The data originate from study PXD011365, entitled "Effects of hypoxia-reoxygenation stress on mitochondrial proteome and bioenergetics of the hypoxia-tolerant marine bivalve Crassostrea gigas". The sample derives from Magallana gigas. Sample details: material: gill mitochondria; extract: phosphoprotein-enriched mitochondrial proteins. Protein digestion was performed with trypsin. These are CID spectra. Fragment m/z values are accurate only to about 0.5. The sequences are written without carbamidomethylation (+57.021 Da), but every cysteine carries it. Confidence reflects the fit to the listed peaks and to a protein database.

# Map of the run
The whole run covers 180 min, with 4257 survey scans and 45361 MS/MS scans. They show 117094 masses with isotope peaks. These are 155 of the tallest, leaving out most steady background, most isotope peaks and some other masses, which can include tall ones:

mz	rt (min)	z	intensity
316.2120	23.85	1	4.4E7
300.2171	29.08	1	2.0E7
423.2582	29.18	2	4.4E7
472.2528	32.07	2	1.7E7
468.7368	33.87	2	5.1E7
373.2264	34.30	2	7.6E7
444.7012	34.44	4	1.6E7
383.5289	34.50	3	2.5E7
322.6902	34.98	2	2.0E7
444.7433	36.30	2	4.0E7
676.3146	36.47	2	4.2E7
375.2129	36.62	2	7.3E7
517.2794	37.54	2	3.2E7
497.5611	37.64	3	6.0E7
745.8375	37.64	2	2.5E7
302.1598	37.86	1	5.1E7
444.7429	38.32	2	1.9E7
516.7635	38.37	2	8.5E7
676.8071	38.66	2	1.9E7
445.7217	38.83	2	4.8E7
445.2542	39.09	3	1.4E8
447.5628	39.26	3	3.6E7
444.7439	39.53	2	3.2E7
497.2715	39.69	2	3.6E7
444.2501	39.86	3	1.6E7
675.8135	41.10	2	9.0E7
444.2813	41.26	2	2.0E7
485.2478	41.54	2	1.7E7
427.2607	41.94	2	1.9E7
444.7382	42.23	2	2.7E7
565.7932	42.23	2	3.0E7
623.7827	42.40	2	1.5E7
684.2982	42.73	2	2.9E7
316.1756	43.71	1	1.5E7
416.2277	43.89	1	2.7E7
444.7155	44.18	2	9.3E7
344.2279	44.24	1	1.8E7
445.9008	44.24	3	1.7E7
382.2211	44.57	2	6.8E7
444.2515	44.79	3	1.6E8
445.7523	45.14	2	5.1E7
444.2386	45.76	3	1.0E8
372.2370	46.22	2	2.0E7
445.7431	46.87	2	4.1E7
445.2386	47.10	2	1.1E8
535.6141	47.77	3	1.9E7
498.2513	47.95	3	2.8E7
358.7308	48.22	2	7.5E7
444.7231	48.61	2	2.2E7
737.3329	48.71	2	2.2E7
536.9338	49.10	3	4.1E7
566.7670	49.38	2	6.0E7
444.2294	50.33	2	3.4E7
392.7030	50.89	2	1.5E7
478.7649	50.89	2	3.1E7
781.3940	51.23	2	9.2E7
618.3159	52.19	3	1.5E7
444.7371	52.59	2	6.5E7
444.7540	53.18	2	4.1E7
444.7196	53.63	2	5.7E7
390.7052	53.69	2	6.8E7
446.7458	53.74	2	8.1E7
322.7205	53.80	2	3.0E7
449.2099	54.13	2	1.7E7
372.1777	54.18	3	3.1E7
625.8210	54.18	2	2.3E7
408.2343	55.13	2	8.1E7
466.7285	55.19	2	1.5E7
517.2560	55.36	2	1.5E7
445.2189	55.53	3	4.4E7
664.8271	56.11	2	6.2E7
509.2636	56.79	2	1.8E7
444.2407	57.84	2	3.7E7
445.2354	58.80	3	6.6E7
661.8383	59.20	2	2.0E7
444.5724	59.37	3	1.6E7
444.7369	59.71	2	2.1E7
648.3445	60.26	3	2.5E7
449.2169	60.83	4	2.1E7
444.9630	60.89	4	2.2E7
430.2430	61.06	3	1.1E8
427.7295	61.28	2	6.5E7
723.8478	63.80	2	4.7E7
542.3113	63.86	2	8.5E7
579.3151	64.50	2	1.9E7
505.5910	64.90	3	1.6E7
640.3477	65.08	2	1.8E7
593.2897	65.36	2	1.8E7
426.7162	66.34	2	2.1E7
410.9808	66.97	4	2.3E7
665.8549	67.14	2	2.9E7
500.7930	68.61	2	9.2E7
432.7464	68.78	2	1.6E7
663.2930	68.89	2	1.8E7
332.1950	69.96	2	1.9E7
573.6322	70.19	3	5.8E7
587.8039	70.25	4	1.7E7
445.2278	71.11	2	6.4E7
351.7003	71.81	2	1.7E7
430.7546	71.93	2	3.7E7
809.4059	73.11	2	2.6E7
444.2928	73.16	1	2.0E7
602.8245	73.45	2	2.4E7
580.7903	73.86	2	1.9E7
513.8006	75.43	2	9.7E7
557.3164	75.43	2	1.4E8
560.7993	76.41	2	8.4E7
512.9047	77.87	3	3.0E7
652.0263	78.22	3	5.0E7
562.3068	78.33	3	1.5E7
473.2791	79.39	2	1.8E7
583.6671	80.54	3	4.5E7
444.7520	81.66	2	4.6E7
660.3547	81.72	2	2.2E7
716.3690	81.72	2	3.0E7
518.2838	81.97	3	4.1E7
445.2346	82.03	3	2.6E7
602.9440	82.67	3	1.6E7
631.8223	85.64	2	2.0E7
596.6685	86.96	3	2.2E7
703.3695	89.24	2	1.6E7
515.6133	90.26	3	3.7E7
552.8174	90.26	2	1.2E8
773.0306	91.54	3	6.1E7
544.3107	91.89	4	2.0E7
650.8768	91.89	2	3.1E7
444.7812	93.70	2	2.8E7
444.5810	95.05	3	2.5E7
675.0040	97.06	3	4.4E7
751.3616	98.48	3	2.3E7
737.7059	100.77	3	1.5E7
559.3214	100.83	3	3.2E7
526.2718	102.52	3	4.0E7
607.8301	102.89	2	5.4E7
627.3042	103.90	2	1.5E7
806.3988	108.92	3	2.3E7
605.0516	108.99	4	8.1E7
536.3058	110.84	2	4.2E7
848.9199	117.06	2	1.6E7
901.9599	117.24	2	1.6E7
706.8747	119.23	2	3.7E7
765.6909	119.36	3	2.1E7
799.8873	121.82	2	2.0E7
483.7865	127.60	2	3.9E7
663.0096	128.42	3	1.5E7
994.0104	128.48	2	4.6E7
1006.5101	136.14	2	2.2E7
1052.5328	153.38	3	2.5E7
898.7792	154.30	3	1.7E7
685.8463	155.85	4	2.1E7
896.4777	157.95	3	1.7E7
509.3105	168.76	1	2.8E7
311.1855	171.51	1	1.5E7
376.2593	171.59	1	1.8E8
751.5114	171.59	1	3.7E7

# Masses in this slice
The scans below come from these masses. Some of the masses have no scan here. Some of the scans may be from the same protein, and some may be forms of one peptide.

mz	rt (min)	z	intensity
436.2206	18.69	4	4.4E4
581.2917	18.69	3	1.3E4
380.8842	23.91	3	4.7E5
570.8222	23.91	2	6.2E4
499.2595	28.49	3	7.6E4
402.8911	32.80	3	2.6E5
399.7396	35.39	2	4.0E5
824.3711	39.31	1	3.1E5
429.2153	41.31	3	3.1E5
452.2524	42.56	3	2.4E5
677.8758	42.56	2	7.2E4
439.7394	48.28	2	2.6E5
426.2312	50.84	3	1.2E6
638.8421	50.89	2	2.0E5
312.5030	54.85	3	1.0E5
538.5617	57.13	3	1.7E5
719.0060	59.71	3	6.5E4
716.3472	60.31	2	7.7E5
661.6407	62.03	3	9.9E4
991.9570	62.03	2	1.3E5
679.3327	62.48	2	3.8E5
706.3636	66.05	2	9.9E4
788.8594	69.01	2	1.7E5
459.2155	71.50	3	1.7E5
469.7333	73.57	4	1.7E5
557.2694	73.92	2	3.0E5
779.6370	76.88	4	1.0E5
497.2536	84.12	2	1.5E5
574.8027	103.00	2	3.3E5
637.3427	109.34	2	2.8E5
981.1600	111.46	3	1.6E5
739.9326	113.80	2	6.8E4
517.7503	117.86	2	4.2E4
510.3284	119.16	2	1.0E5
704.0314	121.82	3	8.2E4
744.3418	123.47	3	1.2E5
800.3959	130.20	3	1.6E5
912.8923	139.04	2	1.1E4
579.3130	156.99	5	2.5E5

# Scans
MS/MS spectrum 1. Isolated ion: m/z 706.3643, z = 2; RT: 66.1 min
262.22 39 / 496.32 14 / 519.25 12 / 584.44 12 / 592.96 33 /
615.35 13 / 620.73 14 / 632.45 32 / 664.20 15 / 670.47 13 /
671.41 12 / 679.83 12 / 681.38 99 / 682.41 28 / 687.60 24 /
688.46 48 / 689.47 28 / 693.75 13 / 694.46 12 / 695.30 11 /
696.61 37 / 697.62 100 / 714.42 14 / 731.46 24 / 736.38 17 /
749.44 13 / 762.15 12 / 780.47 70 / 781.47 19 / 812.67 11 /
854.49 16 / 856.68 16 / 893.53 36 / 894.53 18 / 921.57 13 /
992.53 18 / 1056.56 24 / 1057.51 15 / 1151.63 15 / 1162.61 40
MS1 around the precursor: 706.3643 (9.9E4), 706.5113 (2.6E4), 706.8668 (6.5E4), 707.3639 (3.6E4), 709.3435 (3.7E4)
Labelled peaks: 496.32 -> y4, 681.38 -> y6 +GQ, 780.47 -> y7 +V, 893.53 -> y8 +I, 1056.56 -> y9 +Y, 592.96 -> y10(2+) +Q, 519.25 -> b4, 632.45 -> b5 +I, 731.46 -> b6 +V, 615.35 -> b5-NH3, 714.42 -> b6-NH3, 697.62 -> p-H2O(2+), 682.41 -> y6 13C, 781.47 -> y7 13C, 894.53 -> y8 13C, 1057.51 -> y9 13C
Best candidate: LNQYIVGQDYAK
How sure: 99%
From: ATP-dependent Clp protease ATP-binding subunit clpX-like, mitochondrial (A0A8W8I7Q0, Magallana gigas)

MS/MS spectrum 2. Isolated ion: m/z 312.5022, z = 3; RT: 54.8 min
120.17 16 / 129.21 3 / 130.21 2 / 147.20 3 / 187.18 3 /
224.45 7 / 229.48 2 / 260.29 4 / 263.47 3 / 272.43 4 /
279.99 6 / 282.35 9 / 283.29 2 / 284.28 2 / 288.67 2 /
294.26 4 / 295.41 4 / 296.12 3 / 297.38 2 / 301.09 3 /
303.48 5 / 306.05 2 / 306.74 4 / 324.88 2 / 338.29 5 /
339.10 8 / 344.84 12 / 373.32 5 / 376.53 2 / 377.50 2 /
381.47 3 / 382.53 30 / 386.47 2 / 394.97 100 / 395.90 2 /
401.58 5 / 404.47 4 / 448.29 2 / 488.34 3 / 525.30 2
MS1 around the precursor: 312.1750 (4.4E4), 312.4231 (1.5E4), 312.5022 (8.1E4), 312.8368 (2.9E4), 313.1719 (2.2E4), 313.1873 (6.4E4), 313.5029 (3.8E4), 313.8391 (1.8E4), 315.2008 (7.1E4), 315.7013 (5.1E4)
Labelled peaks: 147.20 -> y1 +K, 260.29 -> y2 +L, 373.32 -> y3 +L, 488.34 -> y4 +D, 394.97 -> y6(2+) +YH, 282.35 -> b4(2+), 339.10 -> b5(2+) +L, 120.17 -> F immonium
Best candidate: FYHDLLK
How sure: 55%
From: Uncharacterized protein (A0A8W8J6D3, Magallana gigas), if the peptide is right

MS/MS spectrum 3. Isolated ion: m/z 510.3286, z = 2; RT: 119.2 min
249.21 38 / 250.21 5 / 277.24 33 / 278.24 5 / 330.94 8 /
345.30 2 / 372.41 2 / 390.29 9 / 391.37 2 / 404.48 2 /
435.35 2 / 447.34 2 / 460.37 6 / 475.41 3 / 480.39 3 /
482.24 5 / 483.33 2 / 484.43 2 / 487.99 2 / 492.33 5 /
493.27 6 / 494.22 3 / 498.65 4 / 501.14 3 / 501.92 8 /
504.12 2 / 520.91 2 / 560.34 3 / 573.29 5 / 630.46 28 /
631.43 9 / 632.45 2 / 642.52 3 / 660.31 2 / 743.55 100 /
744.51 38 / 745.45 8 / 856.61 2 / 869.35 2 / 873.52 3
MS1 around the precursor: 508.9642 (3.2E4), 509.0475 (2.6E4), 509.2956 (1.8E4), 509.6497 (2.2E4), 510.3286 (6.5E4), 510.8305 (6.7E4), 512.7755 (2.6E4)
Labelled peaks: 460.37 -> y4, 630.46 -> y6 +GL, 743.55 -> y7 +L, 856.61 -> y8 +L, 277.24 -> b2 +YL, 390.29 -> b3 +L, 447.34 -> b4 +G, 560.34 -> b5 +L, 873.52 -> b8 +SIL, 249.21 -> a2, 391.37 -> b3 13C, 631.43 -> y6 13C, 744.51 -> y7 13C
Best candidate: YLLGLSILK
How sure: 99%
From: Methyltransferase domain-containing protein (A0A8W8NZB2, Magallana gigas)

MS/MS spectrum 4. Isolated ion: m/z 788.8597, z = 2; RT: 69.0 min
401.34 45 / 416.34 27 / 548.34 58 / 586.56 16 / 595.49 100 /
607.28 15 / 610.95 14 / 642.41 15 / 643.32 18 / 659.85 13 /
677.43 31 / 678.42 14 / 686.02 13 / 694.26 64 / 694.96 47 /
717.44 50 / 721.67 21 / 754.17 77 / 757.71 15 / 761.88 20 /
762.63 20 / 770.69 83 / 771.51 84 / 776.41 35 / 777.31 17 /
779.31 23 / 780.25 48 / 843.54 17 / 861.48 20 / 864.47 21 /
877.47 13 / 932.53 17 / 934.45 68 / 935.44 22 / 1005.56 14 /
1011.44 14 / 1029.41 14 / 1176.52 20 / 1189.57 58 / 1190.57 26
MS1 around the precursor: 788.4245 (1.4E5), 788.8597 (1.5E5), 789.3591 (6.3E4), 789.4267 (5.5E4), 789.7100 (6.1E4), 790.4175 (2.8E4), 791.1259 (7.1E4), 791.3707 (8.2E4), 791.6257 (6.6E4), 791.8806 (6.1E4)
Labelled peaks: 401.34 -> y3 +PER, 548.34 -> y4 +F, 677.43 -> y5 +E, 776.41 -> y6 +V, 877.47 -> y7 +T, 934.45 -> y8 +G, 1005.56 -> y9 +A, 1189.57 -> y11 +PS, 595.49 -> y11(2+), 659.85 -> y12(2+) +E, 643.32 -> b6, 1029.41 -> b10, 1176.52 -> b11 +F, 1011.44 -> b10-H2O, 780.25 -> p-H2O(2+), 678.42 -> y5 13C, 777.31 -> y6 13C, 935.44 -> y8 13C, 1190.57 -> y11 13C
Best candidate: EEEPSAGTVEFPER
How sure: 99%
From: LIM domain and actin-binding protein 1 (CGI_10012729, K1QT91, Magallana gigas)

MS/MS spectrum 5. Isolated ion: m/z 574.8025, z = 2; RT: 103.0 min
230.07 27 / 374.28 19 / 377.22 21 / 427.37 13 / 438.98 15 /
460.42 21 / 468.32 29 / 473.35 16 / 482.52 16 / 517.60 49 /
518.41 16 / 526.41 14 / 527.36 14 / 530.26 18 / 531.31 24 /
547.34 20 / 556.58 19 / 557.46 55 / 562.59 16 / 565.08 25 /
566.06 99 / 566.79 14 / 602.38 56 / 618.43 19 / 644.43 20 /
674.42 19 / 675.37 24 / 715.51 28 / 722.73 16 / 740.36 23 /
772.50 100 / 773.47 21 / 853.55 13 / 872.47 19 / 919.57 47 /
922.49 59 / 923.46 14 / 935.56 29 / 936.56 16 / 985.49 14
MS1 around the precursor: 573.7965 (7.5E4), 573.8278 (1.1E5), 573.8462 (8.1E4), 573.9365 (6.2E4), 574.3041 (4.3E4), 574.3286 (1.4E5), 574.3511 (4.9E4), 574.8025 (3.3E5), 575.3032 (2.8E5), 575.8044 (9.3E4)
Labelled peaks: 602.38 -> y5, 715.51 -> y6 +L, 772.50 -> y7 +G, 919.57 -> y8 +F, 460.42 -> y8(2+), 517.60 -> y9(2+) +N, 230.07 -> b2 +DN, 377.22 -> b3 +F, 547.34 -> b5 +GL, 530.26 -> b5-NH3, 872.47 -> b8-NH3, 985.49 -> b9-NH3, 566.06 -> p-H2O(2+), 773.47 -> y7 13C
Best candidate: DNFGLNEVLK
How sure: 99%
From: Uncharacterized protein (A0A8W8J6D3, Magallana gigas)

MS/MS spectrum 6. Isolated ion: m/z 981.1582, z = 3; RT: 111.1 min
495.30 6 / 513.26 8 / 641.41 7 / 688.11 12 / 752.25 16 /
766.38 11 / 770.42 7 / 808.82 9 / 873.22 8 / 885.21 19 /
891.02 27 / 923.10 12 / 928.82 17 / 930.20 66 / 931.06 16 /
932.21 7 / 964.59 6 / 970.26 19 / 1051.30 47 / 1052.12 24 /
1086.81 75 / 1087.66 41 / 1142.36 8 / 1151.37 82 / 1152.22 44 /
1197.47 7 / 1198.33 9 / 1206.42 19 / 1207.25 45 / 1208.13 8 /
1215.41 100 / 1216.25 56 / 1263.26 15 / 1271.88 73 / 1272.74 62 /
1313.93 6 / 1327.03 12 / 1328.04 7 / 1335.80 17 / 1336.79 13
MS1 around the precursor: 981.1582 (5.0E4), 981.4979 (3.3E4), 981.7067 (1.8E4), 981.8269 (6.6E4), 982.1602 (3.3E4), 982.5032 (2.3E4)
Labelled peaks: 766.38 -> y6, 688.11 -> y12(2+), 808.82 -> y14(2+) +IQ, 873.22 -> y15(2+) +E, 930.20 -> y16(2+) +N, 1051.30 -> y18(2+) +EL, 1086.81 -> y19(2+) +A, 1151.37 -> y20(2+) +E, 1215.41 -> y21(2+) +Q, 1271.88 -> y22(2+) +L, 1335.80 -> y23(2+) +Q, 891.02 -> y23(3+), 928.82 -> y24(3+) +I, 513.26 -> b5, 641.41 -> b6 +Q, 770.42 -> b7 +E, 970.26 -> b9 +AE, 1197.47 -> b11 +LN, 495.30 -> b5-H2O, 752.25 -> y13(2+) or b7-H2O
Best candidate: ASIQLQEAELNEIQSETGFSHNQIVR
How sure: 99%
From: EF-hand domain-containing protein (A0A8W8IEN9, Magallana gigas)

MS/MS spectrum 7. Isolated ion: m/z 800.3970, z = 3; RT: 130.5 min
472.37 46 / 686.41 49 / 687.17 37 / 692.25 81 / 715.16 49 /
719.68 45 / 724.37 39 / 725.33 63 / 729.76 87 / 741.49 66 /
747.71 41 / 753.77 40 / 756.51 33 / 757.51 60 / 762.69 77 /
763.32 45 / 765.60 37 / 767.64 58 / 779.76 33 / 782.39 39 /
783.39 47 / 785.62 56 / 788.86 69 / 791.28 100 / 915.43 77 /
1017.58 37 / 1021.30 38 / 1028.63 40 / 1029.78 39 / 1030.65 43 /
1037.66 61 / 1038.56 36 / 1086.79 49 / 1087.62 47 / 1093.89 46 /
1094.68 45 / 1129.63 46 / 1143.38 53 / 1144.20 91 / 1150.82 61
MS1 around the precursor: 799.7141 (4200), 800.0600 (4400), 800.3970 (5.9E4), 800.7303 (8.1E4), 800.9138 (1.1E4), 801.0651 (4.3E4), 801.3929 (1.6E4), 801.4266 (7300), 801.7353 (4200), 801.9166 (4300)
Labelled peaks: no assignments
Best candidate: no reliable match

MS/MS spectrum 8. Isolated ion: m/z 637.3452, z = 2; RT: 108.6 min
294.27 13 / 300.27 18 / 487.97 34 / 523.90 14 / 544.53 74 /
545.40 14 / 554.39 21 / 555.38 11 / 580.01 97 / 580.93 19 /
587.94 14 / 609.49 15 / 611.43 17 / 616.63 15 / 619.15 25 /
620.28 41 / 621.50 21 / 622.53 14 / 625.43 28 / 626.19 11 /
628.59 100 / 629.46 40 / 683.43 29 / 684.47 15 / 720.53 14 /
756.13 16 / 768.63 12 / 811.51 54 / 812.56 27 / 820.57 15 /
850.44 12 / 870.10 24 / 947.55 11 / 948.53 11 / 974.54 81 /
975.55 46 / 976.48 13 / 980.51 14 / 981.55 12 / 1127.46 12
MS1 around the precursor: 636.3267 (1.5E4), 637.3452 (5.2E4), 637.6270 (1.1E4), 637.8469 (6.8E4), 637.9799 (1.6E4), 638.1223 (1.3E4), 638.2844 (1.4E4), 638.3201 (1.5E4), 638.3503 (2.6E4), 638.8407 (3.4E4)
Labelled peaks: 294.27 -> y2 +FK, 554.39 -> y4 +FL, 683.43 -> y5 +E, 811.51 -> y6 +K, 974.54 -> y7 +Y, 487.97 -> y7(2+), 544.53 -> y8(2+) +I, 580.01 -> y9(2+) +A, 300.27 -> b3 +DAI, 720.53 -> b6 +YKE, 980.51 -> b8 +FL, 850.44 -> b7-NH3, 628.59 -> p-H2O(2+), 684.47 -> y5 13C, 812.56 -> y6 13C, 975.55 -> y7 13C
Best candidate: DAIYKEFLFK
How sure: 99%
From: 4a-hydroxytetrahydrobiopterin dehydratase (A0A8W8L9T5, Magallana gigas)

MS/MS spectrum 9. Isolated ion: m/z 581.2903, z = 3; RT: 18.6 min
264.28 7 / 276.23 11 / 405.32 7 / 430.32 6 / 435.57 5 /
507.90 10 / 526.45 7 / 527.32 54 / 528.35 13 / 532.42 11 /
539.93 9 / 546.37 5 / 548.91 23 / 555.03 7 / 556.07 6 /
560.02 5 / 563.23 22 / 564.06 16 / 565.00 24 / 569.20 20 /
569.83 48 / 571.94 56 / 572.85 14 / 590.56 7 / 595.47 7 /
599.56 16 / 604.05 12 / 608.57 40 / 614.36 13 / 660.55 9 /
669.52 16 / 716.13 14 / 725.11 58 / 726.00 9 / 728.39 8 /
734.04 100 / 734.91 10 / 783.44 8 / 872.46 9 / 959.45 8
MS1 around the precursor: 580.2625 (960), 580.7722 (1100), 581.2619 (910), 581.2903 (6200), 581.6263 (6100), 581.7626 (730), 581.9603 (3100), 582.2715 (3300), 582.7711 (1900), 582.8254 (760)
Labelled peaks: 430.32 -> y4, 527.32 -> y5 +P, 264.28 -> y5(2+), 614.36 -> y6 +S, 728.39 -> y7 +N, 872.46 -> y9 +GS, 959.45 -> y10 +S, 548.91 -> y11(2+) +H, 669.52 -> y13(2+) +IQ, 734.04 -> y14(2+) +E, 532.42 -> y15(3+) +K, 276.23 -> b2 +FK, 405.32 -> b3 +E, 783.44 -> b6 +IQH, 507.90 -> b9(2+) +SGS, 565.00 -> b10(2+) +N, 608.57 -> b11(2+) +S, 539.93 -> y11-H2O(2+), 604.05 -> y12-H2O(2+), 660.55 -> y13-H2O(2+), 725.11 -> y14-H2O(2+), 599.56 -> b11-H2O(2+), 528.35 -> y5 13C
Best candidate: FKEIQHSGSNSPASPR
How sure: 99%
From: LIM domain and actin-binding protein 1 (CGI_10012729, K1QT91, Magallana gigas)

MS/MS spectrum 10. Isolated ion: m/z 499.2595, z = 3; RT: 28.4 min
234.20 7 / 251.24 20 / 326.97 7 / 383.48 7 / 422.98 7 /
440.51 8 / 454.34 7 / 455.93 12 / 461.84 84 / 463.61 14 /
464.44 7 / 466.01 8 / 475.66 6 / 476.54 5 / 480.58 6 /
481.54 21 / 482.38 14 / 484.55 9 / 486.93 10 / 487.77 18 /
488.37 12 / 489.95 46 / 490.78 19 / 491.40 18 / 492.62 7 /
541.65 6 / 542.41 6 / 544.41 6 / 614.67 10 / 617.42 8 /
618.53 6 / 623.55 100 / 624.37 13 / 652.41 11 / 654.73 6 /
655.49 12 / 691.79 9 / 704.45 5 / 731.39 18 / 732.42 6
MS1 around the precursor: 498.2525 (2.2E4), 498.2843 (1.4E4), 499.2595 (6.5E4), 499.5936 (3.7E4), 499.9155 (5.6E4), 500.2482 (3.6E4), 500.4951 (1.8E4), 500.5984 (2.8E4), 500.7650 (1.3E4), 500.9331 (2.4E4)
Labelled peaks: 488.37 -> y4, 617.42 -> y5 +E, 731.39 -> y6 +N, 422.98 -> y7(2+) +I, 491.40 -> y8(2+) +H, 623.55 -> y10(2+) +YT, 691.79 -> y11(2+) +H, 461.84 -> y11(3+), 251.24 -> b2 +IH, 652.41 -> b5 +YTH, 383.48 -> b6(2+) +I, 440.51 -> b7(2+) +N, 732.42 -> y6 13C
Best candidate: IHYTHINEINNK
How sure: 99%
From: Large ribosomal subunit protein mL49 (A0A8W8I7Y4, Magallana gigas)

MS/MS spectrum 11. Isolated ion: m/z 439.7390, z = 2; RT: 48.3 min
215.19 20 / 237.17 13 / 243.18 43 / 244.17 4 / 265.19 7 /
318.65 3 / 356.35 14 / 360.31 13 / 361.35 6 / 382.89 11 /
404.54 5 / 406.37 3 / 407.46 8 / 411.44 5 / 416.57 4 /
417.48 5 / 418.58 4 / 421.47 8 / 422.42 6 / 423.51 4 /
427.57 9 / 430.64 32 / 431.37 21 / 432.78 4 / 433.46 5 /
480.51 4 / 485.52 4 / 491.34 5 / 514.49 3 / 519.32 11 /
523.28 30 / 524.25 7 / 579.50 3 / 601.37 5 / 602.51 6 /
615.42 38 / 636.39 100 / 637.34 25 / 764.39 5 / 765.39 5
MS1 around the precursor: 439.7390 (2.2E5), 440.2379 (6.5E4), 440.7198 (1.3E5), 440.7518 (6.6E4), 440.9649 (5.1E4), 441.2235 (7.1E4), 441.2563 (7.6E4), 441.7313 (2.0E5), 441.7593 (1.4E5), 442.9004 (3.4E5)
Labelled peaks: 360.31 -> y3 +ANR, 523.28 -> y4 +Y, 636.39 -> y5 +L, 243.18 -> b2 +LE, 356.35 -> b3 +L, 519.32 -> b4 +Y, 215.19 -> a2, 491.34 -> a4, 430.64 -> p-H2O(2+), 524.25 -> y4 13C, 637.34 -> y5 13C
Best candidate: LELYANR
How sure: 90%
From: Dystrophin (A0A8W8JFQ6, Magallana gigas)

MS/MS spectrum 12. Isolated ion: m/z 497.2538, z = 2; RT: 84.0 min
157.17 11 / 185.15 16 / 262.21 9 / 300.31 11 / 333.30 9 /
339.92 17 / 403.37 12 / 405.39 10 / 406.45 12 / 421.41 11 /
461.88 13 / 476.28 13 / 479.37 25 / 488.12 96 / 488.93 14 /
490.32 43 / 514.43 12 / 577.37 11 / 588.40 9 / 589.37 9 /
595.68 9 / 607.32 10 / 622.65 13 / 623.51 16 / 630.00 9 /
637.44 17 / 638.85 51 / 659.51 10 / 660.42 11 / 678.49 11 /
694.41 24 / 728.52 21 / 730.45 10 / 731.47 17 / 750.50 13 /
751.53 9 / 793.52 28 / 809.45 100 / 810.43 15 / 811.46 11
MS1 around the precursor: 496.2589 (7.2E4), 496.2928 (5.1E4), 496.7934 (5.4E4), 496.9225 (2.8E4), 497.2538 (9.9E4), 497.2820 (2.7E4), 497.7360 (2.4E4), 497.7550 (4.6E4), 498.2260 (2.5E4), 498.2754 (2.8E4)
Labelled peaks: 403.37 -> y3 +LDR, 490.32 -> y4 +S, 637.44 -> y5 +F, 694.41 -> y6 +G, 809.45 -> y7 +D, 405.39 -> y7(2+), 461.88 -> y8(2+) +L, 185.15 -> b2 +AL, 300.31 -> b3 +D, 476.28 -> a5, 157.17 -> a2 or y1-H2O, 488.12 -> p-H2O(2+), 810.43 -> y7 13C
Best candidate: ALDGFSLDR
How sure: 99%
From: P-type ATPase A domain-containing protein (CGI_10026787, K1RI27, Magallana gigas)

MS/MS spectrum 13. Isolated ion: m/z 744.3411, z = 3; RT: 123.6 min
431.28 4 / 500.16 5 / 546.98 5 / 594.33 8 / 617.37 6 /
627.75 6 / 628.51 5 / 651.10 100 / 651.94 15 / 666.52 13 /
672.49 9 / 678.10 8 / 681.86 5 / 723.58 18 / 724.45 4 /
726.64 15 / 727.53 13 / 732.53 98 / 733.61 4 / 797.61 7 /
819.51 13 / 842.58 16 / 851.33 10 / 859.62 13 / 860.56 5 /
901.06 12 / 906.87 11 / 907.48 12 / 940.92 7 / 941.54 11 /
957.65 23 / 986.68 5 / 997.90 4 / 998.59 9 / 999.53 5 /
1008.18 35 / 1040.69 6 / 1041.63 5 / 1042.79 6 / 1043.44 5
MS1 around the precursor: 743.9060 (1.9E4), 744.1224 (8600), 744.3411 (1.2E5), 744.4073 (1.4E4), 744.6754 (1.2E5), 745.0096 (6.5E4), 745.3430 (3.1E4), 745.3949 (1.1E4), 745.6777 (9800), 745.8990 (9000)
Labelled peaks: 431.28 -> y4, 594.33 -> y5 +Y, 723.58 -> y6 +E, 851.33 -> y7 +Q, 998.59 -> y8 +F, 678.10 -> y11(2+) +REA, 842.58 -> y14(2+) +DDV, 906.87 -> y15(2+) +E, 957.65 -> y16(2+) +T, 1008.18 -> y17(2+) +T, 672.49 -> y17(3+), 617.37 -> b11(2+), 819.51 -> b14(2+) +FQE, 901.06 -> b15(2+) +Y, 986.68 -> b17(2+) +GN, 681.86 -> b12-H2O(2+), 724.45 -> y6 13C, 999.53 -> y8 13C
Best candidate: DTTTEDDVREAFQEYGNIK
How sure: 99%
From: Heterogeneous nuclear ribonucleoprotein A2-like protein 1 (CGI_10028469, K1QXS6, Magallana gigas)

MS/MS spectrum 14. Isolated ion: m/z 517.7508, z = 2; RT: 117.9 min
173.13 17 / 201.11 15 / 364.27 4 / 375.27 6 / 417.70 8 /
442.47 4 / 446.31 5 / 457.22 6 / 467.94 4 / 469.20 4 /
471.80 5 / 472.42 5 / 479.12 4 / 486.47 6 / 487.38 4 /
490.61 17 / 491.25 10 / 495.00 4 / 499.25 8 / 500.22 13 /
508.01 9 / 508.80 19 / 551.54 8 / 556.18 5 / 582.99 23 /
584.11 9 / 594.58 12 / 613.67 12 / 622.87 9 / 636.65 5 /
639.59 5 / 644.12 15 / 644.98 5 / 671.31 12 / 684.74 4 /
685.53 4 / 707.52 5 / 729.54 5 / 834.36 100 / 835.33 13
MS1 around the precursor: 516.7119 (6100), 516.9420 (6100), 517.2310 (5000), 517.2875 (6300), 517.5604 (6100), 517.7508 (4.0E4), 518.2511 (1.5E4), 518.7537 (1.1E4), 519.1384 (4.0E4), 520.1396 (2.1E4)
Labelled peaks: 469.20 -> y3 +FFR, 556.18 -> y4 +S, 671.31 -> y5 +D, 834.36 -> y6 +Y, 417.70 -> y6(2+), 201.11 -> b2 +SI, 364.27 -> b3 +Y, 479.12 -> b4 +D, 173.13 -> a2, 508.80 -> p-H2O(2+), 835.33 -> y6 13C
Best candidate: SIYDSFFR
How sure: 98%
From: Uncharacterized protein (CGI_10002319, K1PL00, Magallana gigas)

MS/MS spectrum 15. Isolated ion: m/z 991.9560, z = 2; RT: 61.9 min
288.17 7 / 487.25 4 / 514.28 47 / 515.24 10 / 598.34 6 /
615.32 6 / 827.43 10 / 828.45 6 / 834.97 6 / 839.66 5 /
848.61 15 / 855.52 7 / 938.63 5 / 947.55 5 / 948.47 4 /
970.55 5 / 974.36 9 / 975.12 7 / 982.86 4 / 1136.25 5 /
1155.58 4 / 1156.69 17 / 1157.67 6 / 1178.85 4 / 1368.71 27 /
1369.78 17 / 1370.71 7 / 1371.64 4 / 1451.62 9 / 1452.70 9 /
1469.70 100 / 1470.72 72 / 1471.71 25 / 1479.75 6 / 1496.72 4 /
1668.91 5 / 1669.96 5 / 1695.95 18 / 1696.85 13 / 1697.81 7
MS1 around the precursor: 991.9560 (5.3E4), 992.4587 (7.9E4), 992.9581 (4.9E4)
Labelled peaks: 288.17 -> y3 +PTA, 514.28 -> y5 +PE, 970.55 -> y9, 1156.69 -> y11 +GE, 1368.71 -> y13 +PN[Deamidated], 1496.72 -> y14 +Q, 1668.91 -> y16 +GD, 834.97 -> y16(2+), 487.25 -> b4, 615.32 -> b5 +Q, 827.43 -> b7 +PN[Deamidated], 1469.70 -> b13, 1695.95 -> b15 +PE, 848.61 -> b15(2+), 947.55 -> b17(2+) +PT, 1479.75 -> y14-NH3, 598.34 -> b5-NH3, 1451.62 -> b13-H2O, 982.86 -> p-H2O(2+), 515.24 -> y5 13C, 828.45 -> b7 13C, 1157.67 -> y11 13C, 1369.78 -> y13 13C, 1470.72 -> b13 13C, 1669.96 -> y16 13C, 1696.85 -> b15 13C
Best candidate: WQGDQPN[Deamidated]GEKQTVPEPTA
How sure: 98%
From: LIM domain and actin-binding protein 1 (CGI_10012729, K1QT91, Magallana gigas)

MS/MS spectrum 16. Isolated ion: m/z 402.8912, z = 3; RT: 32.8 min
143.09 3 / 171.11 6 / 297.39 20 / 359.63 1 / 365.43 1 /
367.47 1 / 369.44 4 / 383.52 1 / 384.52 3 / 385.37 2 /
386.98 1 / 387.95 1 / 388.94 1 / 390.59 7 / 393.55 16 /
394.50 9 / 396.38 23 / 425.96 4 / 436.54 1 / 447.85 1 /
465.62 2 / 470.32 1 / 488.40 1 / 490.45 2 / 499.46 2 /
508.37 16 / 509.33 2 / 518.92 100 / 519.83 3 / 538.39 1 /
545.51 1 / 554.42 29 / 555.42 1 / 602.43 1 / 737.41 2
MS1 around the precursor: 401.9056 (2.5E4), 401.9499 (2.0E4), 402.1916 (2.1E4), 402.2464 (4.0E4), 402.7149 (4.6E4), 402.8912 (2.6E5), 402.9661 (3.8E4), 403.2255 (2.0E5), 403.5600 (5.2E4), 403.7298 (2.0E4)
Labelled peaks: 369.44 -> y6(2+), 425.96 -> y7(2+) +I, 518.92 -> y9(2+) +GE, 554.42 -> y10(2+) +A, 171.11 -> b2 +VA, 143.09 -> a2
Best candidate: VAGEIPQHISR
How sure: 99%
From: Dystrophin (A0A8W8JFQ6, Magallana gigas)

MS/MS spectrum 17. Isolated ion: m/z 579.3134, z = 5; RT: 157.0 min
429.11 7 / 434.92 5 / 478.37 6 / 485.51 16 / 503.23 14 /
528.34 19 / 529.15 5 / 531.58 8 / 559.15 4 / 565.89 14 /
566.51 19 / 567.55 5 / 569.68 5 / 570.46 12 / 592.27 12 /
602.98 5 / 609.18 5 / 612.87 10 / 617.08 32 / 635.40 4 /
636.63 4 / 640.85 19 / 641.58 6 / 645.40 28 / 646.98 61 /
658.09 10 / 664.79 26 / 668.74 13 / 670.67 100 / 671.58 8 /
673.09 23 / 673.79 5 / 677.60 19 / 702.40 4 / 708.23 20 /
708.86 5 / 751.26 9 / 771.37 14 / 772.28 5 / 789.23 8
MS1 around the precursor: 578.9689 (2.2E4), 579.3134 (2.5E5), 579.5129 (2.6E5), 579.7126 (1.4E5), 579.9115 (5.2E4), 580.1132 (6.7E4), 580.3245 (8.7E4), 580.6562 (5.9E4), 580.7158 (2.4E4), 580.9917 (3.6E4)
Labelled peaks: 646.98 -> y17(3+), 670.67 -> y18(3+) +A, 751.26 -> y20(3+) +EL, 429.11 -> b4, 528.34 -> b5 +V, 771.37 -> b7 +NE, 529.15 -> b5 13C, 772.28 -> b7 13C
Best candidate: DAELVNELANQLQALHVVLSHTNVHK
How sure: 90%
From: Dystrophin (A0A8W8JFQ6, Magallana gigas)

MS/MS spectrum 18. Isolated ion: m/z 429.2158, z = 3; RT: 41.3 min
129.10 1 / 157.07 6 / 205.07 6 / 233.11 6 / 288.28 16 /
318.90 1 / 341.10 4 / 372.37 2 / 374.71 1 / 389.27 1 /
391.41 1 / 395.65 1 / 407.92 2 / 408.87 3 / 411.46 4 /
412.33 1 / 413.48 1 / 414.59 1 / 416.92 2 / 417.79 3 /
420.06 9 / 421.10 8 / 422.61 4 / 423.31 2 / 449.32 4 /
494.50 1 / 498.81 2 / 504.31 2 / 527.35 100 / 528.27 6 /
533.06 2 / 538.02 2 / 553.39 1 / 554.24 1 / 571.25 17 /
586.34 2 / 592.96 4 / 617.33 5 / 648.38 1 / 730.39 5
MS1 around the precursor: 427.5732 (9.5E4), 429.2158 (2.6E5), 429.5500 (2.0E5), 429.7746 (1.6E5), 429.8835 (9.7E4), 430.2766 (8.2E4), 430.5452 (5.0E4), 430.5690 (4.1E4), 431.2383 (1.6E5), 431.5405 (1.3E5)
Labelled peaks: 449.32 -> y8(2+), 527.35 -> y10(2+) +GV, 592.96 -> y11(2+) +M, 233.11 -> b2 +TM, 205.07 -> a2
Best candidate: TMGVSDAQALHR
How sure: 80%
From: Dystrophin (A0A8W8JFQ6, Magallana gigas), if the peptide is right

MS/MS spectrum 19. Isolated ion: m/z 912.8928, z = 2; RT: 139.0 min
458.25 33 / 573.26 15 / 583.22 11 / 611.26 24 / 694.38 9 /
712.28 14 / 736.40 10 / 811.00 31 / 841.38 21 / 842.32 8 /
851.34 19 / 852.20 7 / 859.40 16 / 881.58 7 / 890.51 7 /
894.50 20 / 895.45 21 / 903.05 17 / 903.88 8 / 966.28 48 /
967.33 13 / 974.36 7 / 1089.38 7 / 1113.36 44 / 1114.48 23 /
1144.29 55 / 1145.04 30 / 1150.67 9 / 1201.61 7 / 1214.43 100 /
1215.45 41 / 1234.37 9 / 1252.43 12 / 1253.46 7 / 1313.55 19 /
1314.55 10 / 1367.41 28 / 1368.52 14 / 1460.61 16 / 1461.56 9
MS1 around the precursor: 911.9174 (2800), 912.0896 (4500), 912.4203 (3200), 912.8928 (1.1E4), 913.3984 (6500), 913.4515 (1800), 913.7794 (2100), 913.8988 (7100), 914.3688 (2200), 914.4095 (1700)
Labelled peaks: 458.25 -> y4, 573.26 -> y5 +D, 736.40 -> y6 +Y, 851.34 -> y7 +D, 966.28 -> y8 +D, 1113.36 -> y9 +F, 1214.43 -> y10 +T, 1313.55 -> y11 +V, 1460.61 -> y12 +F, 811.00 -> y13(2+) +C, 611.26 -> b5, 712.28 -> b6 +T, 859.40 -> b7 +F, 974.36 -> b8 +D, 1089.38 -> b9 +D, 1252.43 -> b10 +Y, 1367.41 -> b11 +D, 694.38 -> b6-H2O, 841.38 -> b7-H2O, 1234.37 -> b10-H2O, 583.22 -> a5, 852.20 -> y7 13C, 967.33 -> y8 13C, 1114.48 -> y9 13C, 1215.45 -> y10 13C, 1253.46 -> b10 13C, 1314.55 -> y11 13C, 1368.52 -> b11 13C, 1461.56 -> y12 13C
Best candidate: GFCFVTFDDYDPVDK
How sure: 99%
From: Heterogeneous nuclear ribonucleoprotein A2-like protein 1 (CGI_10028469, K1QXS6, Magallana gigas)

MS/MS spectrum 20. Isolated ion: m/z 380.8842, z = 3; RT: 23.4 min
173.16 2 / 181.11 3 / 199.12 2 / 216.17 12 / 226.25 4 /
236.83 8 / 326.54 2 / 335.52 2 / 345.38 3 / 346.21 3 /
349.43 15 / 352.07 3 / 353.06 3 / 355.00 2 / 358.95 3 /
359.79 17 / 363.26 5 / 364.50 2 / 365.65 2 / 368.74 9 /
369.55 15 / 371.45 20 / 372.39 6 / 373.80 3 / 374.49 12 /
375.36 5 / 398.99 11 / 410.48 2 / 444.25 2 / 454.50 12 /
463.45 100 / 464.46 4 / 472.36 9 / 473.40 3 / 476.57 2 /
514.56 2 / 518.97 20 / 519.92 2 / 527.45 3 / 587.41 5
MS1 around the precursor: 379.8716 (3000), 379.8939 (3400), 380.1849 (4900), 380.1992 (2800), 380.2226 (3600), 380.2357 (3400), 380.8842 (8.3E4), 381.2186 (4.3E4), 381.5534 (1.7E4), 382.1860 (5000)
Labelled peaks: 472.36 -> y4, 349.43 -> y6(2+) +PK, 398.99 -> y7(2+) +V, 463.45 -> y8(2+) +E, 527.45 -> y9(2+) +Q, 216.17 -> b2 +SQ, 345.38 -> b3 +E, 199.12 -> b2-NH3, 454.50 -> y8-H2O(2+) or y4-H2O, 473.40 -> y4 13C
Best candidate: SQEVPKPISR
How sure: 99%
From: LIM domain and actin-binding protein 1 (CGI_10012729, K1QT91, Magallana gigas)

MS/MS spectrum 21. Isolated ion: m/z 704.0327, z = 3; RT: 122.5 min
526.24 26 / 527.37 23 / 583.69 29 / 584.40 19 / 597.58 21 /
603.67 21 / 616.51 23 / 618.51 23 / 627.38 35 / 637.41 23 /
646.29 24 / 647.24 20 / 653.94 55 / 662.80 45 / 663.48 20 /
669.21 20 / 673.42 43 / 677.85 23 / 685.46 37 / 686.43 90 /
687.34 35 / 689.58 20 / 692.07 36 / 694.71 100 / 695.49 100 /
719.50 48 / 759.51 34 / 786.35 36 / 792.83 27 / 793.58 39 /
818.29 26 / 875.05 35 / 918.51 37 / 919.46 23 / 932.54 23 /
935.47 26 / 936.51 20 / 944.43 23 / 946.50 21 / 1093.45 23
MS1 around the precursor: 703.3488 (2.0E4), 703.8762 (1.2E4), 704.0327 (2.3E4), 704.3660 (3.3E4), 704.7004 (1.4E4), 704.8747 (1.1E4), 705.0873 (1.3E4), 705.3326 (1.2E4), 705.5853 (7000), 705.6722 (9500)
Labelled peaks: 673.42 -> y5, 786.35 -> y6 +I, 944.43 -> y8 +SA, 637.41 -> y11(2+) +SEL, 583.69 -> b11(2+), 627.38 -> b12(2+) +S, 662.80 -> b13(2+) +A, 719.50 -> b14(2+) +I, 618.51 -> b12-H2O(2+), 526.24 -> y4 or b5, 792.83 -> y14(2+) or b15(2+)
Best candidate: NRPTGPTISELSAIFYDTK
How sure: 90%
From: Large ribosomal subunit protein mL42 (A0A8W8LRG5, Magallana gigas)

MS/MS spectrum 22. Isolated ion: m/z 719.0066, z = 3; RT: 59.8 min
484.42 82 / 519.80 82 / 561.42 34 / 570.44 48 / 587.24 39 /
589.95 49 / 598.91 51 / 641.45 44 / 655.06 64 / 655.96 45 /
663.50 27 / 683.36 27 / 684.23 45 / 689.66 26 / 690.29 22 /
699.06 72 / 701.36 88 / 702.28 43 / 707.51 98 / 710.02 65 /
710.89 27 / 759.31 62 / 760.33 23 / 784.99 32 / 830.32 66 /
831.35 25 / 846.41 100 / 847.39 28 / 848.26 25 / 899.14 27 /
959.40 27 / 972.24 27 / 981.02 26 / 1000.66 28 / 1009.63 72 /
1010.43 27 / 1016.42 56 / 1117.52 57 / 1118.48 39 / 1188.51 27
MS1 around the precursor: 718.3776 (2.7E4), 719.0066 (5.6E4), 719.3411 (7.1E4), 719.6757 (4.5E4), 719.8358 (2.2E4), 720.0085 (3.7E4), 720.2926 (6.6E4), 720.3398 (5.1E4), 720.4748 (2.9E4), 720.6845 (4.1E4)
Labelled peaks: 587.24 -> y5, 702.28 -> y6 +D, 759.31 -> y7 +G, 846.41 -> y8 +S, 959.40 -> y9 +L, 1016.42 -> y10 +G, 1117.52 -> y11 +T, 1188.51 -> y12 +A, 663.50 -> y13(2+) +H, 981.02 -> y18(2+), 1009.63 -> y19(2+) +G, 683.36 -> b6, 830.32 -> b7 +F, 484.42 -> b8(2+) +H, 519.80 -> b9(2+) +A, 570.44 -> b10(2+) +T, 598.91 -> b11(2+) +G, 699.06 -> b13(2+) +LS, 784.99 -> b15(2+) +GD, 899.14 -> b17(2+) +NN, 1000.66 -> y19-H2O(2+), 690.29 -> b13-NH3(2+) or b13-H2O(2+), 760.33 -> y7 13C, 831.35 -> b7 13C, 847.39 -> y8 13C, 1118.48 -> y11 13C
Best candidate: HGQNVFFHATGLSGDNNPSR
How sure: 99%
From: Methyltransferase domain-containing protein (A0A8W8NZB2, Magallana gigas)

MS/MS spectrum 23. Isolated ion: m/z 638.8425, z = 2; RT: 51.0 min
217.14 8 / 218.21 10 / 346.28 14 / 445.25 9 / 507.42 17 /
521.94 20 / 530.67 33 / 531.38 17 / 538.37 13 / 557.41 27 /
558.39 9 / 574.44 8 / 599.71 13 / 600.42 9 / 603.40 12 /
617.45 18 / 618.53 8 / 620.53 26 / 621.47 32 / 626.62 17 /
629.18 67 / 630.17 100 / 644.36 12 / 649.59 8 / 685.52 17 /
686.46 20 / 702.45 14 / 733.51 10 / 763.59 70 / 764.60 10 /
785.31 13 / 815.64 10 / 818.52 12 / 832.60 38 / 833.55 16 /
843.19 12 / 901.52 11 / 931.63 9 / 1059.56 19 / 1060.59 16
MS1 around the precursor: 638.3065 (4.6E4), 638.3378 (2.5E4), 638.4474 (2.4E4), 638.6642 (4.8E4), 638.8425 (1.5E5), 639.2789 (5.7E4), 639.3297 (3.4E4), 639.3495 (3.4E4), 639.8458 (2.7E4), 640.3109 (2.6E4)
Labelled peaks: 218.21 -> y2 +AK, 557.41 -> y5 +PIE, 685.52 -> y6 +K, 832.60 -> y7 +F, 931.63 -> y8 +V, 217.14 -> b2 +SE, 346.28 -> b3 +E, 445.25 -> b4 +V, 1059.56 -> b9, 702.45 -> b6-H2O, 530.67 -> b9(2+) or y9(2+), 630.17 -> p-H2O(2+), 558.39 -> y5 13C, 833.55 -> y7 13C
Best candidate: SEEVFKPIEAK
How sure: 99%
From: C2 domain-containing protein (A0A8W8L2T0, Magallana gigas)

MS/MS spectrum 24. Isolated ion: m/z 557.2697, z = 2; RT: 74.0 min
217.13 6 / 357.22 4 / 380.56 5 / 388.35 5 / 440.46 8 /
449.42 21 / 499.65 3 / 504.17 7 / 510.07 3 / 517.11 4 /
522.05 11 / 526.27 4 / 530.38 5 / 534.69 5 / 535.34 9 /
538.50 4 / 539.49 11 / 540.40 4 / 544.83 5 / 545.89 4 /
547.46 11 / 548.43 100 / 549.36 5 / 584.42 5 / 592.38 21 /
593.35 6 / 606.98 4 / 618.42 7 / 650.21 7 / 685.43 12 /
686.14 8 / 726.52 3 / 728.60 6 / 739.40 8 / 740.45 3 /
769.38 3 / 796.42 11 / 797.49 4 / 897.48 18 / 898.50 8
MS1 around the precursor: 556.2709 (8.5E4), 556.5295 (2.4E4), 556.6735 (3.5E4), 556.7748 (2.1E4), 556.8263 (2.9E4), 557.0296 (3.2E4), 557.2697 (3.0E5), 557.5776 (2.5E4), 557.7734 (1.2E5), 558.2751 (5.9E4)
Labelled peaks: 388.35 -> y3 +NVR, 535.34 -> y4 +F, 592.38 -> y5 +G, 739.40 -> y6 +F, 796.42 -> y7 +G, 897.48 -> y8 +T, 449.42 -> y8(2+), 217.13 -> b2 +SE, 357.22 -> b4-H2O, 504.17 -> b5-H2O, 548.43 -> p-H2O(2+), 593.35 -> y5 13C, 740.45 -> y6 13C, 797.49 -> y7 13C, 898.50 -> y8 13C
Best candidate: SETGFGFNVR
How sure: 99%
From: Sorting nexin-27 (A0A8W8I886, Magallana gigas)

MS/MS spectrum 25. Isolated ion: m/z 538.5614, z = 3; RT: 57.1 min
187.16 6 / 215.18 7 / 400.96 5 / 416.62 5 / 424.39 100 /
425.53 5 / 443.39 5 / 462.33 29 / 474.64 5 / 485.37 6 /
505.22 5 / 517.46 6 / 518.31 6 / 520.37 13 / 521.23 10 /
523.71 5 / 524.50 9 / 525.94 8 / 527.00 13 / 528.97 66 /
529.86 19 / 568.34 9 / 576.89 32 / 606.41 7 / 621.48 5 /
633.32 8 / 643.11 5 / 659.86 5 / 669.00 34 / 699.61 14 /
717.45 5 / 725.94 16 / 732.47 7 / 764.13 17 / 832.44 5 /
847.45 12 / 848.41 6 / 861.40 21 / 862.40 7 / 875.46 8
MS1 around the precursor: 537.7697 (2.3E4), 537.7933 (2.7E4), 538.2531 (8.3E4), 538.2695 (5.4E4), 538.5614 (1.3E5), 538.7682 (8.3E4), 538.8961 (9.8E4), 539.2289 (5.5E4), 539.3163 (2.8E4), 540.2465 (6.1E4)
Labelled peaks: 462.33 -> y4, 474.64 -> y8(2+), 524.50 -> y9(2+) +V, 576.89 -> b9(2+), 669.00 -> y11(2+) or b11(2+)
Best candidate: YNCEVHSFDPSMK
How sure: 98%
From: Methyltransferase domain-containing protein (A0A8W8NZB2, Magallana gigas)

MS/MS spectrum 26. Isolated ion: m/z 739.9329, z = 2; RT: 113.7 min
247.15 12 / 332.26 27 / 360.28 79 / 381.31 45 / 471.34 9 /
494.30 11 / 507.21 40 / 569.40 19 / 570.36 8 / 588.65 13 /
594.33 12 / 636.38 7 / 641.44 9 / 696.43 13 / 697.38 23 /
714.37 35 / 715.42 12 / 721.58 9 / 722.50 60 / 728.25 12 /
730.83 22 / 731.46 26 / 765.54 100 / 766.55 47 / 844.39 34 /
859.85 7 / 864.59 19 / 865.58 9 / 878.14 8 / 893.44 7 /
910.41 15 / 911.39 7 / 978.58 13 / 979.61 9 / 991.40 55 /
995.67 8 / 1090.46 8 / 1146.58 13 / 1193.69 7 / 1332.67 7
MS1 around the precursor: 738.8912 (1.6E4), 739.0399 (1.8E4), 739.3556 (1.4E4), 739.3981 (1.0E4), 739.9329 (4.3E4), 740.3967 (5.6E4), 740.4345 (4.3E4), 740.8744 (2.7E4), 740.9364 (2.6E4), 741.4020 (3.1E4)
Labelled peaks: 569.40 -> y5, 765.54 -> y7 +PV, 864.59 -> y8 +V, 978.58 -> y9 +N, 1193.69 -> y11 +NT, 714.37 -> b7, 910.41 -> b9 +PV, 1332.67 -> b13, 696.43 -> b7-H2O, 697.38 -> b7-NH3, 893.44 -> b9-NH3, 730.83 -> p-H2O(2+), 570.36 -> y5 13C, 715.42 -> b7 13C, 766.55 -> y7 13C, 865.58 -> y8 13C, 911.39 -> b9 13C, 979.61 -> y9 13C
Best candidate: DGINTNVPVPLLVK
How sure: 90%
From: P-type ATPase A domain-containing protein (CGI_10026787, K1RI27, Magallana gigas)

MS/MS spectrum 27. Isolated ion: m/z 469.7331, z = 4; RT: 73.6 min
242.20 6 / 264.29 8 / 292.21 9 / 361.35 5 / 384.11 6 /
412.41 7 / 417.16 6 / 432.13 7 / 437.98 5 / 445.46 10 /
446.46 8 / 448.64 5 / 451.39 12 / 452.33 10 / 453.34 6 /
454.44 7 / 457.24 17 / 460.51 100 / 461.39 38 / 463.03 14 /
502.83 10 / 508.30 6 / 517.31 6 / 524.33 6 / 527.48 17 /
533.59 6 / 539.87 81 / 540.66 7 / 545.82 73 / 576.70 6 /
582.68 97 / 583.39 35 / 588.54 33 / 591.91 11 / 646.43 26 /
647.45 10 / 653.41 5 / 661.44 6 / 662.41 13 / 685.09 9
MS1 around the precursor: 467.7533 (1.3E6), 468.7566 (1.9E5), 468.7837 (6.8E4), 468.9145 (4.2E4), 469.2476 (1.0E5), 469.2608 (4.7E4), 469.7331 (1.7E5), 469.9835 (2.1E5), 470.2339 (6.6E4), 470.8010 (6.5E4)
Labelled peaks: 417.16 -> y3 +NQR, 653.41 -> y5 +HV, 463.03 -> y8(2+) +ALS, 527.48 -> y9(2+) +E, 591.91 -> y10(2+) +E, 685.09 -> y11(2+) +W, 457.24 -> y11(3+), 502.83 -> y12(3+) +H, 545.82 -> y13(3+) +E, 588.54 -> y14(3+) +Q, 242.20 -> b2 +LQ, 508.30 -> b4 +EH
Best candidate: LQEHWEEALSHVNQR
How sure: 99%
From: Dystrophin (A0A8W8JFQ6, Magallana gigas)

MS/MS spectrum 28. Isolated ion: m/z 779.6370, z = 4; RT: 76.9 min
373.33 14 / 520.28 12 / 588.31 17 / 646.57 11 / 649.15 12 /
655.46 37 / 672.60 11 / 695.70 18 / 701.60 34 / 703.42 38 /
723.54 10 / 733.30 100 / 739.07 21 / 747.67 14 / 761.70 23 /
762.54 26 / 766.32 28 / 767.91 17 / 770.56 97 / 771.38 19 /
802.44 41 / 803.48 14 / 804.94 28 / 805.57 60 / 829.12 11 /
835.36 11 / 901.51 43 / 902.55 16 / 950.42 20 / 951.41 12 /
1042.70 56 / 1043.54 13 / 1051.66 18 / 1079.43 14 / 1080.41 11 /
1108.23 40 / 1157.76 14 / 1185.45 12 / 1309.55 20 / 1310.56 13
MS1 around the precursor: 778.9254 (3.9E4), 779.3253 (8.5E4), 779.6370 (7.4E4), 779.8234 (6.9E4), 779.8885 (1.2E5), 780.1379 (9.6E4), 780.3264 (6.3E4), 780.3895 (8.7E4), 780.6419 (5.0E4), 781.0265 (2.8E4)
Labelled peaks: 588.31 -> y5, 703.42 -> y6 +D, 802.44 -> y7 +V, 901.51 -> y8 +V, 1309.55 -> y24(2+), 829.12 -> b16(2+), 950.42 -> b18(2+) +QD, 672.60 -> b19(3+) +D, 1051.66 -> b20(2+) +S, 701.60 -> b20(3+), 1108.23 -> b21(2+) +I, 1157.76 -> b22(2+) +V, 805.57 -> b23(3+) +V, 762.54 -> b15-H2O(2+), 1042.70 -> b20-H2O(2+), 803.48 -> y7 13C, 902.55 -> y8 13C
Best candidate: ALLEAQHHPVSATSVDQDDSIVVDPQSTR
How sure: 90%
From: a variant or close relative of Dystrophin (A0A8W8JFQ6, Magallana gigas)

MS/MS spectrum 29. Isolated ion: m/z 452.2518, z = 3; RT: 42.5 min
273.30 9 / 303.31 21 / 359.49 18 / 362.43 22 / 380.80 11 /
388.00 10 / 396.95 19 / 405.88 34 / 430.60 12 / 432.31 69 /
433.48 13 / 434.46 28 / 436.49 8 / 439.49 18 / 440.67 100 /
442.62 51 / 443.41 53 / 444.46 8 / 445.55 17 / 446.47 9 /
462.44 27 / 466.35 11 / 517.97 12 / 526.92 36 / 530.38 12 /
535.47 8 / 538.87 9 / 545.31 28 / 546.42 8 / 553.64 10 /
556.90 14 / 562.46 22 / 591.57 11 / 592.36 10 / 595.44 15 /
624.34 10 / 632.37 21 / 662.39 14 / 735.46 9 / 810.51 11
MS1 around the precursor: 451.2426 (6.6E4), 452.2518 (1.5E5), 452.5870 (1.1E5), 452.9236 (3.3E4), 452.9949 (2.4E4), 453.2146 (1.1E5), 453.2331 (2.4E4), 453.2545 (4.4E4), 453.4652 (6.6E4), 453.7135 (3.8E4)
Labelled peaks: 303.31 -> y3 +AGR, 432.31 -> y4 +E, 545.31 -> y5 +L, 273.30 -> y5(2+), 632.37 -> y6 +S, 380.80 -> y7(2+) +Q, 445.55 -> y8(2+) +E, 466.35 -> b4, 595.44 -> b5 +E, 362.43 -> b6(2+) +Q, 810.51 -> b7 +S, 405.88 -> b7(2+), 462.44 -> b8(2+) +L, 526.92 -> b9(2+) +E, 562.46 -> b10(2+) +A, 396.95 -> b7-H2O(2+), 517.97 -> b9-H2O(2+), 433.48 -> y4 13C, 546.42 -> y5 13C
Best candidate: RPIVEQSLEAGR
How sure: 99%
From: Dystrophin (A0A8W8JFQ6, Magallana gigas)

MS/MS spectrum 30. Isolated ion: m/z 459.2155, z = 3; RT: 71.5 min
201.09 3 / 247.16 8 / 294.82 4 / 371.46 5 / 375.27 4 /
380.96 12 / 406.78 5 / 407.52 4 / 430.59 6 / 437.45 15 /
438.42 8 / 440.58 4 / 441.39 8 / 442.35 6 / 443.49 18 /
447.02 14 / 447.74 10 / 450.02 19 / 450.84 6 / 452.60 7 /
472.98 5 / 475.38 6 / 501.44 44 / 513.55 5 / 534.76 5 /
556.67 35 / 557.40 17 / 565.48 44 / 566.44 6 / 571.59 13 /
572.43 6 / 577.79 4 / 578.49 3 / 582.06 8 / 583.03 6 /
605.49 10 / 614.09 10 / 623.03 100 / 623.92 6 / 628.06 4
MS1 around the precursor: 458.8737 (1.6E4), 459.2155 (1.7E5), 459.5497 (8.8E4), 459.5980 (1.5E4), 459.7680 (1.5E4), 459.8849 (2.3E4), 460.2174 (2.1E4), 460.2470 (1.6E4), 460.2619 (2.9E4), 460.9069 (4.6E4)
Labelled peaks: 475.38 -> y3 +YHR, 380.96 -> y6(2+) +GDL, 437.45 -> y7(2+) +L, 472.98 -> y8(2+) +A, 501.44 -> y9(2+) +G, 565.48 -> y10(2+) +Q, 623.03 -> y11(2+) +D, 247.16 -> b2 +MD, 375.27 -> b3 +Q, 614.09 -> y11-H2O(2+)
Best candidate: MDQGALGDLYHR
How sure: 90%
From: Methyltransferase domain-containing protein (A0A8W8NZB2, Magallana gigas)

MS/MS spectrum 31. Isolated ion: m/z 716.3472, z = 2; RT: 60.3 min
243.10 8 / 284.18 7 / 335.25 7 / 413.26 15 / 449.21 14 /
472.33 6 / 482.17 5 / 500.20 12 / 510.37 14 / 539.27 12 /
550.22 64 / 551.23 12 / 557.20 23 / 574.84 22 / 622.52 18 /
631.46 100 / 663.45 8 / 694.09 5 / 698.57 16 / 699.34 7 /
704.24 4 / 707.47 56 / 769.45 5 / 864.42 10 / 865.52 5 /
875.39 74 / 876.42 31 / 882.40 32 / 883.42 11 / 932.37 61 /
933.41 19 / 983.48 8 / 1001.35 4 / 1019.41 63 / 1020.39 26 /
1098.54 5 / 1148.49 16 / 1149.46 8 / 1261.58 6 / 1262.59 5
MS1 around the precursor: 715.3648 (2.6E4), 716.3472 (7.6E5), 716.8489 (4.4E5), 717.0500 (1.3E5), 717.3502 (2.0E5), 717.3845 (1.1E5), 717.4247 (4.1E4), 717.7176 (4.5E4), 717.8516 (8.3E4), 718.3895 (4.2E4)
Labelled peaks: 335.25 -> y2 +CR, 449.21 -> y3 +N, 550.22 -> y4 +T, 663.45 -> y5 +I, 875.39 -> y7 +PD, 932.37 -> y8 +G, 1019.41 -> y9 +S, 510.37 -> y9(2+), 1148.49 -> y10 +E, 574.84 -> y10(2+), 1261.58 -> y11 +L, 631.46 -> y11(2+), 284.18 -> b3 +AVL, 413.26 -> b4 +E, 500.20 -> b5 +S, 557.20 -> b6 +G, 769.45 -> b8 +PD, 882.40 -> b9 +I, 983.48 -> b10 +T, 1001.35 -> y9-H2O, 482.17 -> b5-H2O, 539.27 -> b6-H2O, 864.42 -> b9-H2O, 472.33 -> a5, 707.47 -> p-H2O(2+), 551.23 -> y4 13C, 865.52 -> b9-H2O 13C, 876.42 -> y7 13C, 883.42 -> b9 13C, 933.41 -> y8 13C, 1020.39 -> y9 13C, 1149.46 -> y10 13C, 1262.59 -> y11 13C
Best candidate: AVLESGPDITNCR
How sure: 99%
From: a variant or close relative of Receptor-type tyrosine-protein phosphatase O (CGI_10004523, K1PXK6, Magallana gigas)

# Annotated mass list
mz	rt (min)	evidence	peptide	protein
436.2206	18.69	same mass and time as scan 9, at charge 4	FKEIQHSGSNSPASPR	LIM domain and actin-binding protein 1 (K1QT91)
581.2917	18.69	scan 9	FKEIQHSGSNSPASPR	LIM domain and actin-binding protein 1 (K1QT91)
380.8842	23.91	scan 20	SQEVPKPISR	LIM domain and actin-binding protein 1 (K1QT91)
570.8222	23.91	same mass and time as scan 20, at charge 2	SQEVPKPISR	LIM domain and actin-binding protein 1 (K1QT91)
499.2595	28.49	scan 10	IHYTHINEINNK	Large ribosomal subunit protein mL49 (A0A8W8I7Y4)
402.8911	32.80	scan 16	VAGEIPQHISR	Dystrophin (A0A8W8JFQ6)
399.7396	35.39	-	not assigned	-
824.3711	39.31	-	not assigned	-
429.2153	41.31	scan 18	TMGVSDAQALHR (uncertain)	Dystrophin (A0A8W8JFQ6), if the peptide is right
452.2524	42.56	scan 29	RPIVEQSLEAGR	Dystrophin (A0A8W8JFQ6)
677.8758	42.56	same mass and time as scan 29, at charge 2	RPIVEQSLEAGR	Dystrophin (A0A8W8JFQ6)
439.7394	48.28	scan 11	LELYANR	Dystrophin (A0A8W8JFQ6)
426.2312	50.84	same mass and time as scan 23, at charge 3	SEEVFKPIEAK	C2 domain-containing protein (A0A8W8L2T0)
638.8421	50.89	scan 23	SEEVFKPIEAK	C2 domain-containing protein (A0A8W8L2T0)
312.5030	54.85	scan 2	FYHDLLK (uncertain)	Uncharacterized protein (A0A8W8J6D3), if the peptide is right
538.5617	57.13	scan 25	YNCEVHSFDPSMK	Methyltransferase domain-containing protein (A0A8W8NZB2)
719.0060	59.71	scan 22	HGQNVFFHATGLSGDNNPSR	Methyltransferase domain-containing protein (A0A8W8NZB2)
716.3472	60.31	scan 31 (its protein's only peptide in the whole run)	AVLESGPDITNCR	a variant or close relative of Receptor-type tyrosine-protein phosphatase O (K1PXK6) (rests on one peptide)
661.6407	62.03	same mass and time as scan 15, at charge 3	WQGDQPN[Deamidated]GEKQTVPEPTA	LIM domain and actin-binding protein 1 (K1QT91)
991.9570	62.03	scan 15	WQGDQPN[Deamidated]GEKQTVPEPTA	LIM domain and actin-binding protein 1 (K1QT91)
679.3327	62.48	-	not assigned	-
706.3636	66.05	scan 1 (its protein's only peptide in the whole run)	LNQYIVGQDYAK	ATP-dependent Clp protease ATP-binding subunit clpX-like, mitochondrial (A0A8W8I7Q0) (rests on one peptide)
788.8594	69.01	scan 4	EEEPSAGTVEFPER	LIM domain and actin-binding protein 1 (K1QT91)
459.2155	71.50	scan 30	MDQGALGDLYHR	Methyltransferase domain-containing protein (A0A8W8NZB2)
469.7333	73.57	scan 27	LQEHWEEALSHVNQR	Dystrophin (A0A8W8JFQ6)
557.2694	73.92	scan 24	SETGFGFNVR	Sorting nexin-27 (A0A8W8I886)
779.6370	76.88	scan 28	ALLEAQHHPVSATSVDQDDSIVVDPQSTR	a variant or close relative of Dystrophin (A0A8W8JFQ6)
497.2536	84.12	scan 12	ALDGFSLDR	P-type ATPase A domain-containing protein (K1RI27)
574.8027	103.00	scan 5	DNFGLNEVLK	Uncharacterized protein (A0A8W8J6D3)
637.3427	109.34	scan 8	DAIYKEFLFK	4a-hydroxytetrahydrobiopterin dehydratase (A0A8W8L9T5)
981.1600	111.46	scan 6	ASIQLQEAELNEIQSETGFSHNQIVR	EF-hand domain-containing protein (A0A8W8IEN9)
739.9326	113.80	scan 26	DGINTNVPVPLLVK	P-type ATPase A domain-containing protein (K1RI27)
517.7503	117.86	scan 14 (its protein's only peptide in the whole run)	SIYDSFFR	Uncharacterized protein (K1PL00) (rests on one peptide)
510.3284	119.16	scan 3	YLLGLSILK	Methyltransferase domain-containing protein (A0A8W8NZB2)
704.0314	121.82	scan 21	NRPTGPTISELSAIFYDTK	Large ribosomal subunit protein mL42 (A0A8W8LRG5)
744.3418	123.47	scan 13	DTTTEDDVREAFQEYGNIK	Heterogeneous nuclear ribonucleoprotein A2-like protein 1 (K1QXS6)
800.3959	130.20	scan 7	not assigned	-
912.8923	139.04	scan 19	GFCFVTFDDYDPVDK	Heterogeneous nuclear ribonucleoprotein A2-like protein 1 (K1QXS6)
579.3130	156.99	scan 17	DAELVNELANQLQALHVVLSHTNVHK	Dystrophin (A0A8W8JFQ6)

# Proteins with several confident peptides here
- Scans 3, 22, 25 and 30: 4 peptides of Methyltransferase domain-containing protein (A0A8W8NZB2, Magallana gigas). These scans cover residues 85-96, 154-166, 172-191 and 261-269 of its 313 residues.
- Scans 4, 9, 15 and 20: 4 peptides of LIM domain and actin-binding protein 1 (CGI_10012729, K1QT91, Magallana gigas). These scans cover residues 983-998, 1045-1058, 1176-1185 and 1370-1387 of its 1387 residues.
- Scans 11, 16, 17, 27, 28 and 29: 6 peptides of Dystrophin (A0A8W8JFQ6, Magallana gigas) or of its close relatives. Scan 18 may belong here too.
- Scans 12 and 26: 2 peptides of P-type ATPase A domain-containing protein (CGI_10026787, K1RI27, Magallana gigas). These scans cover residues 25-38 and 426-434 of its 1237 residues.
- Scans 13 and 19: 2 peptides of Heterogeneous nuclear ribonucleoprotein A2-like protein 1 (CGI_10028469, K1QXS6, Magallana gigas). These scans cover residues 142-160 and 175-189 of its 363 residues.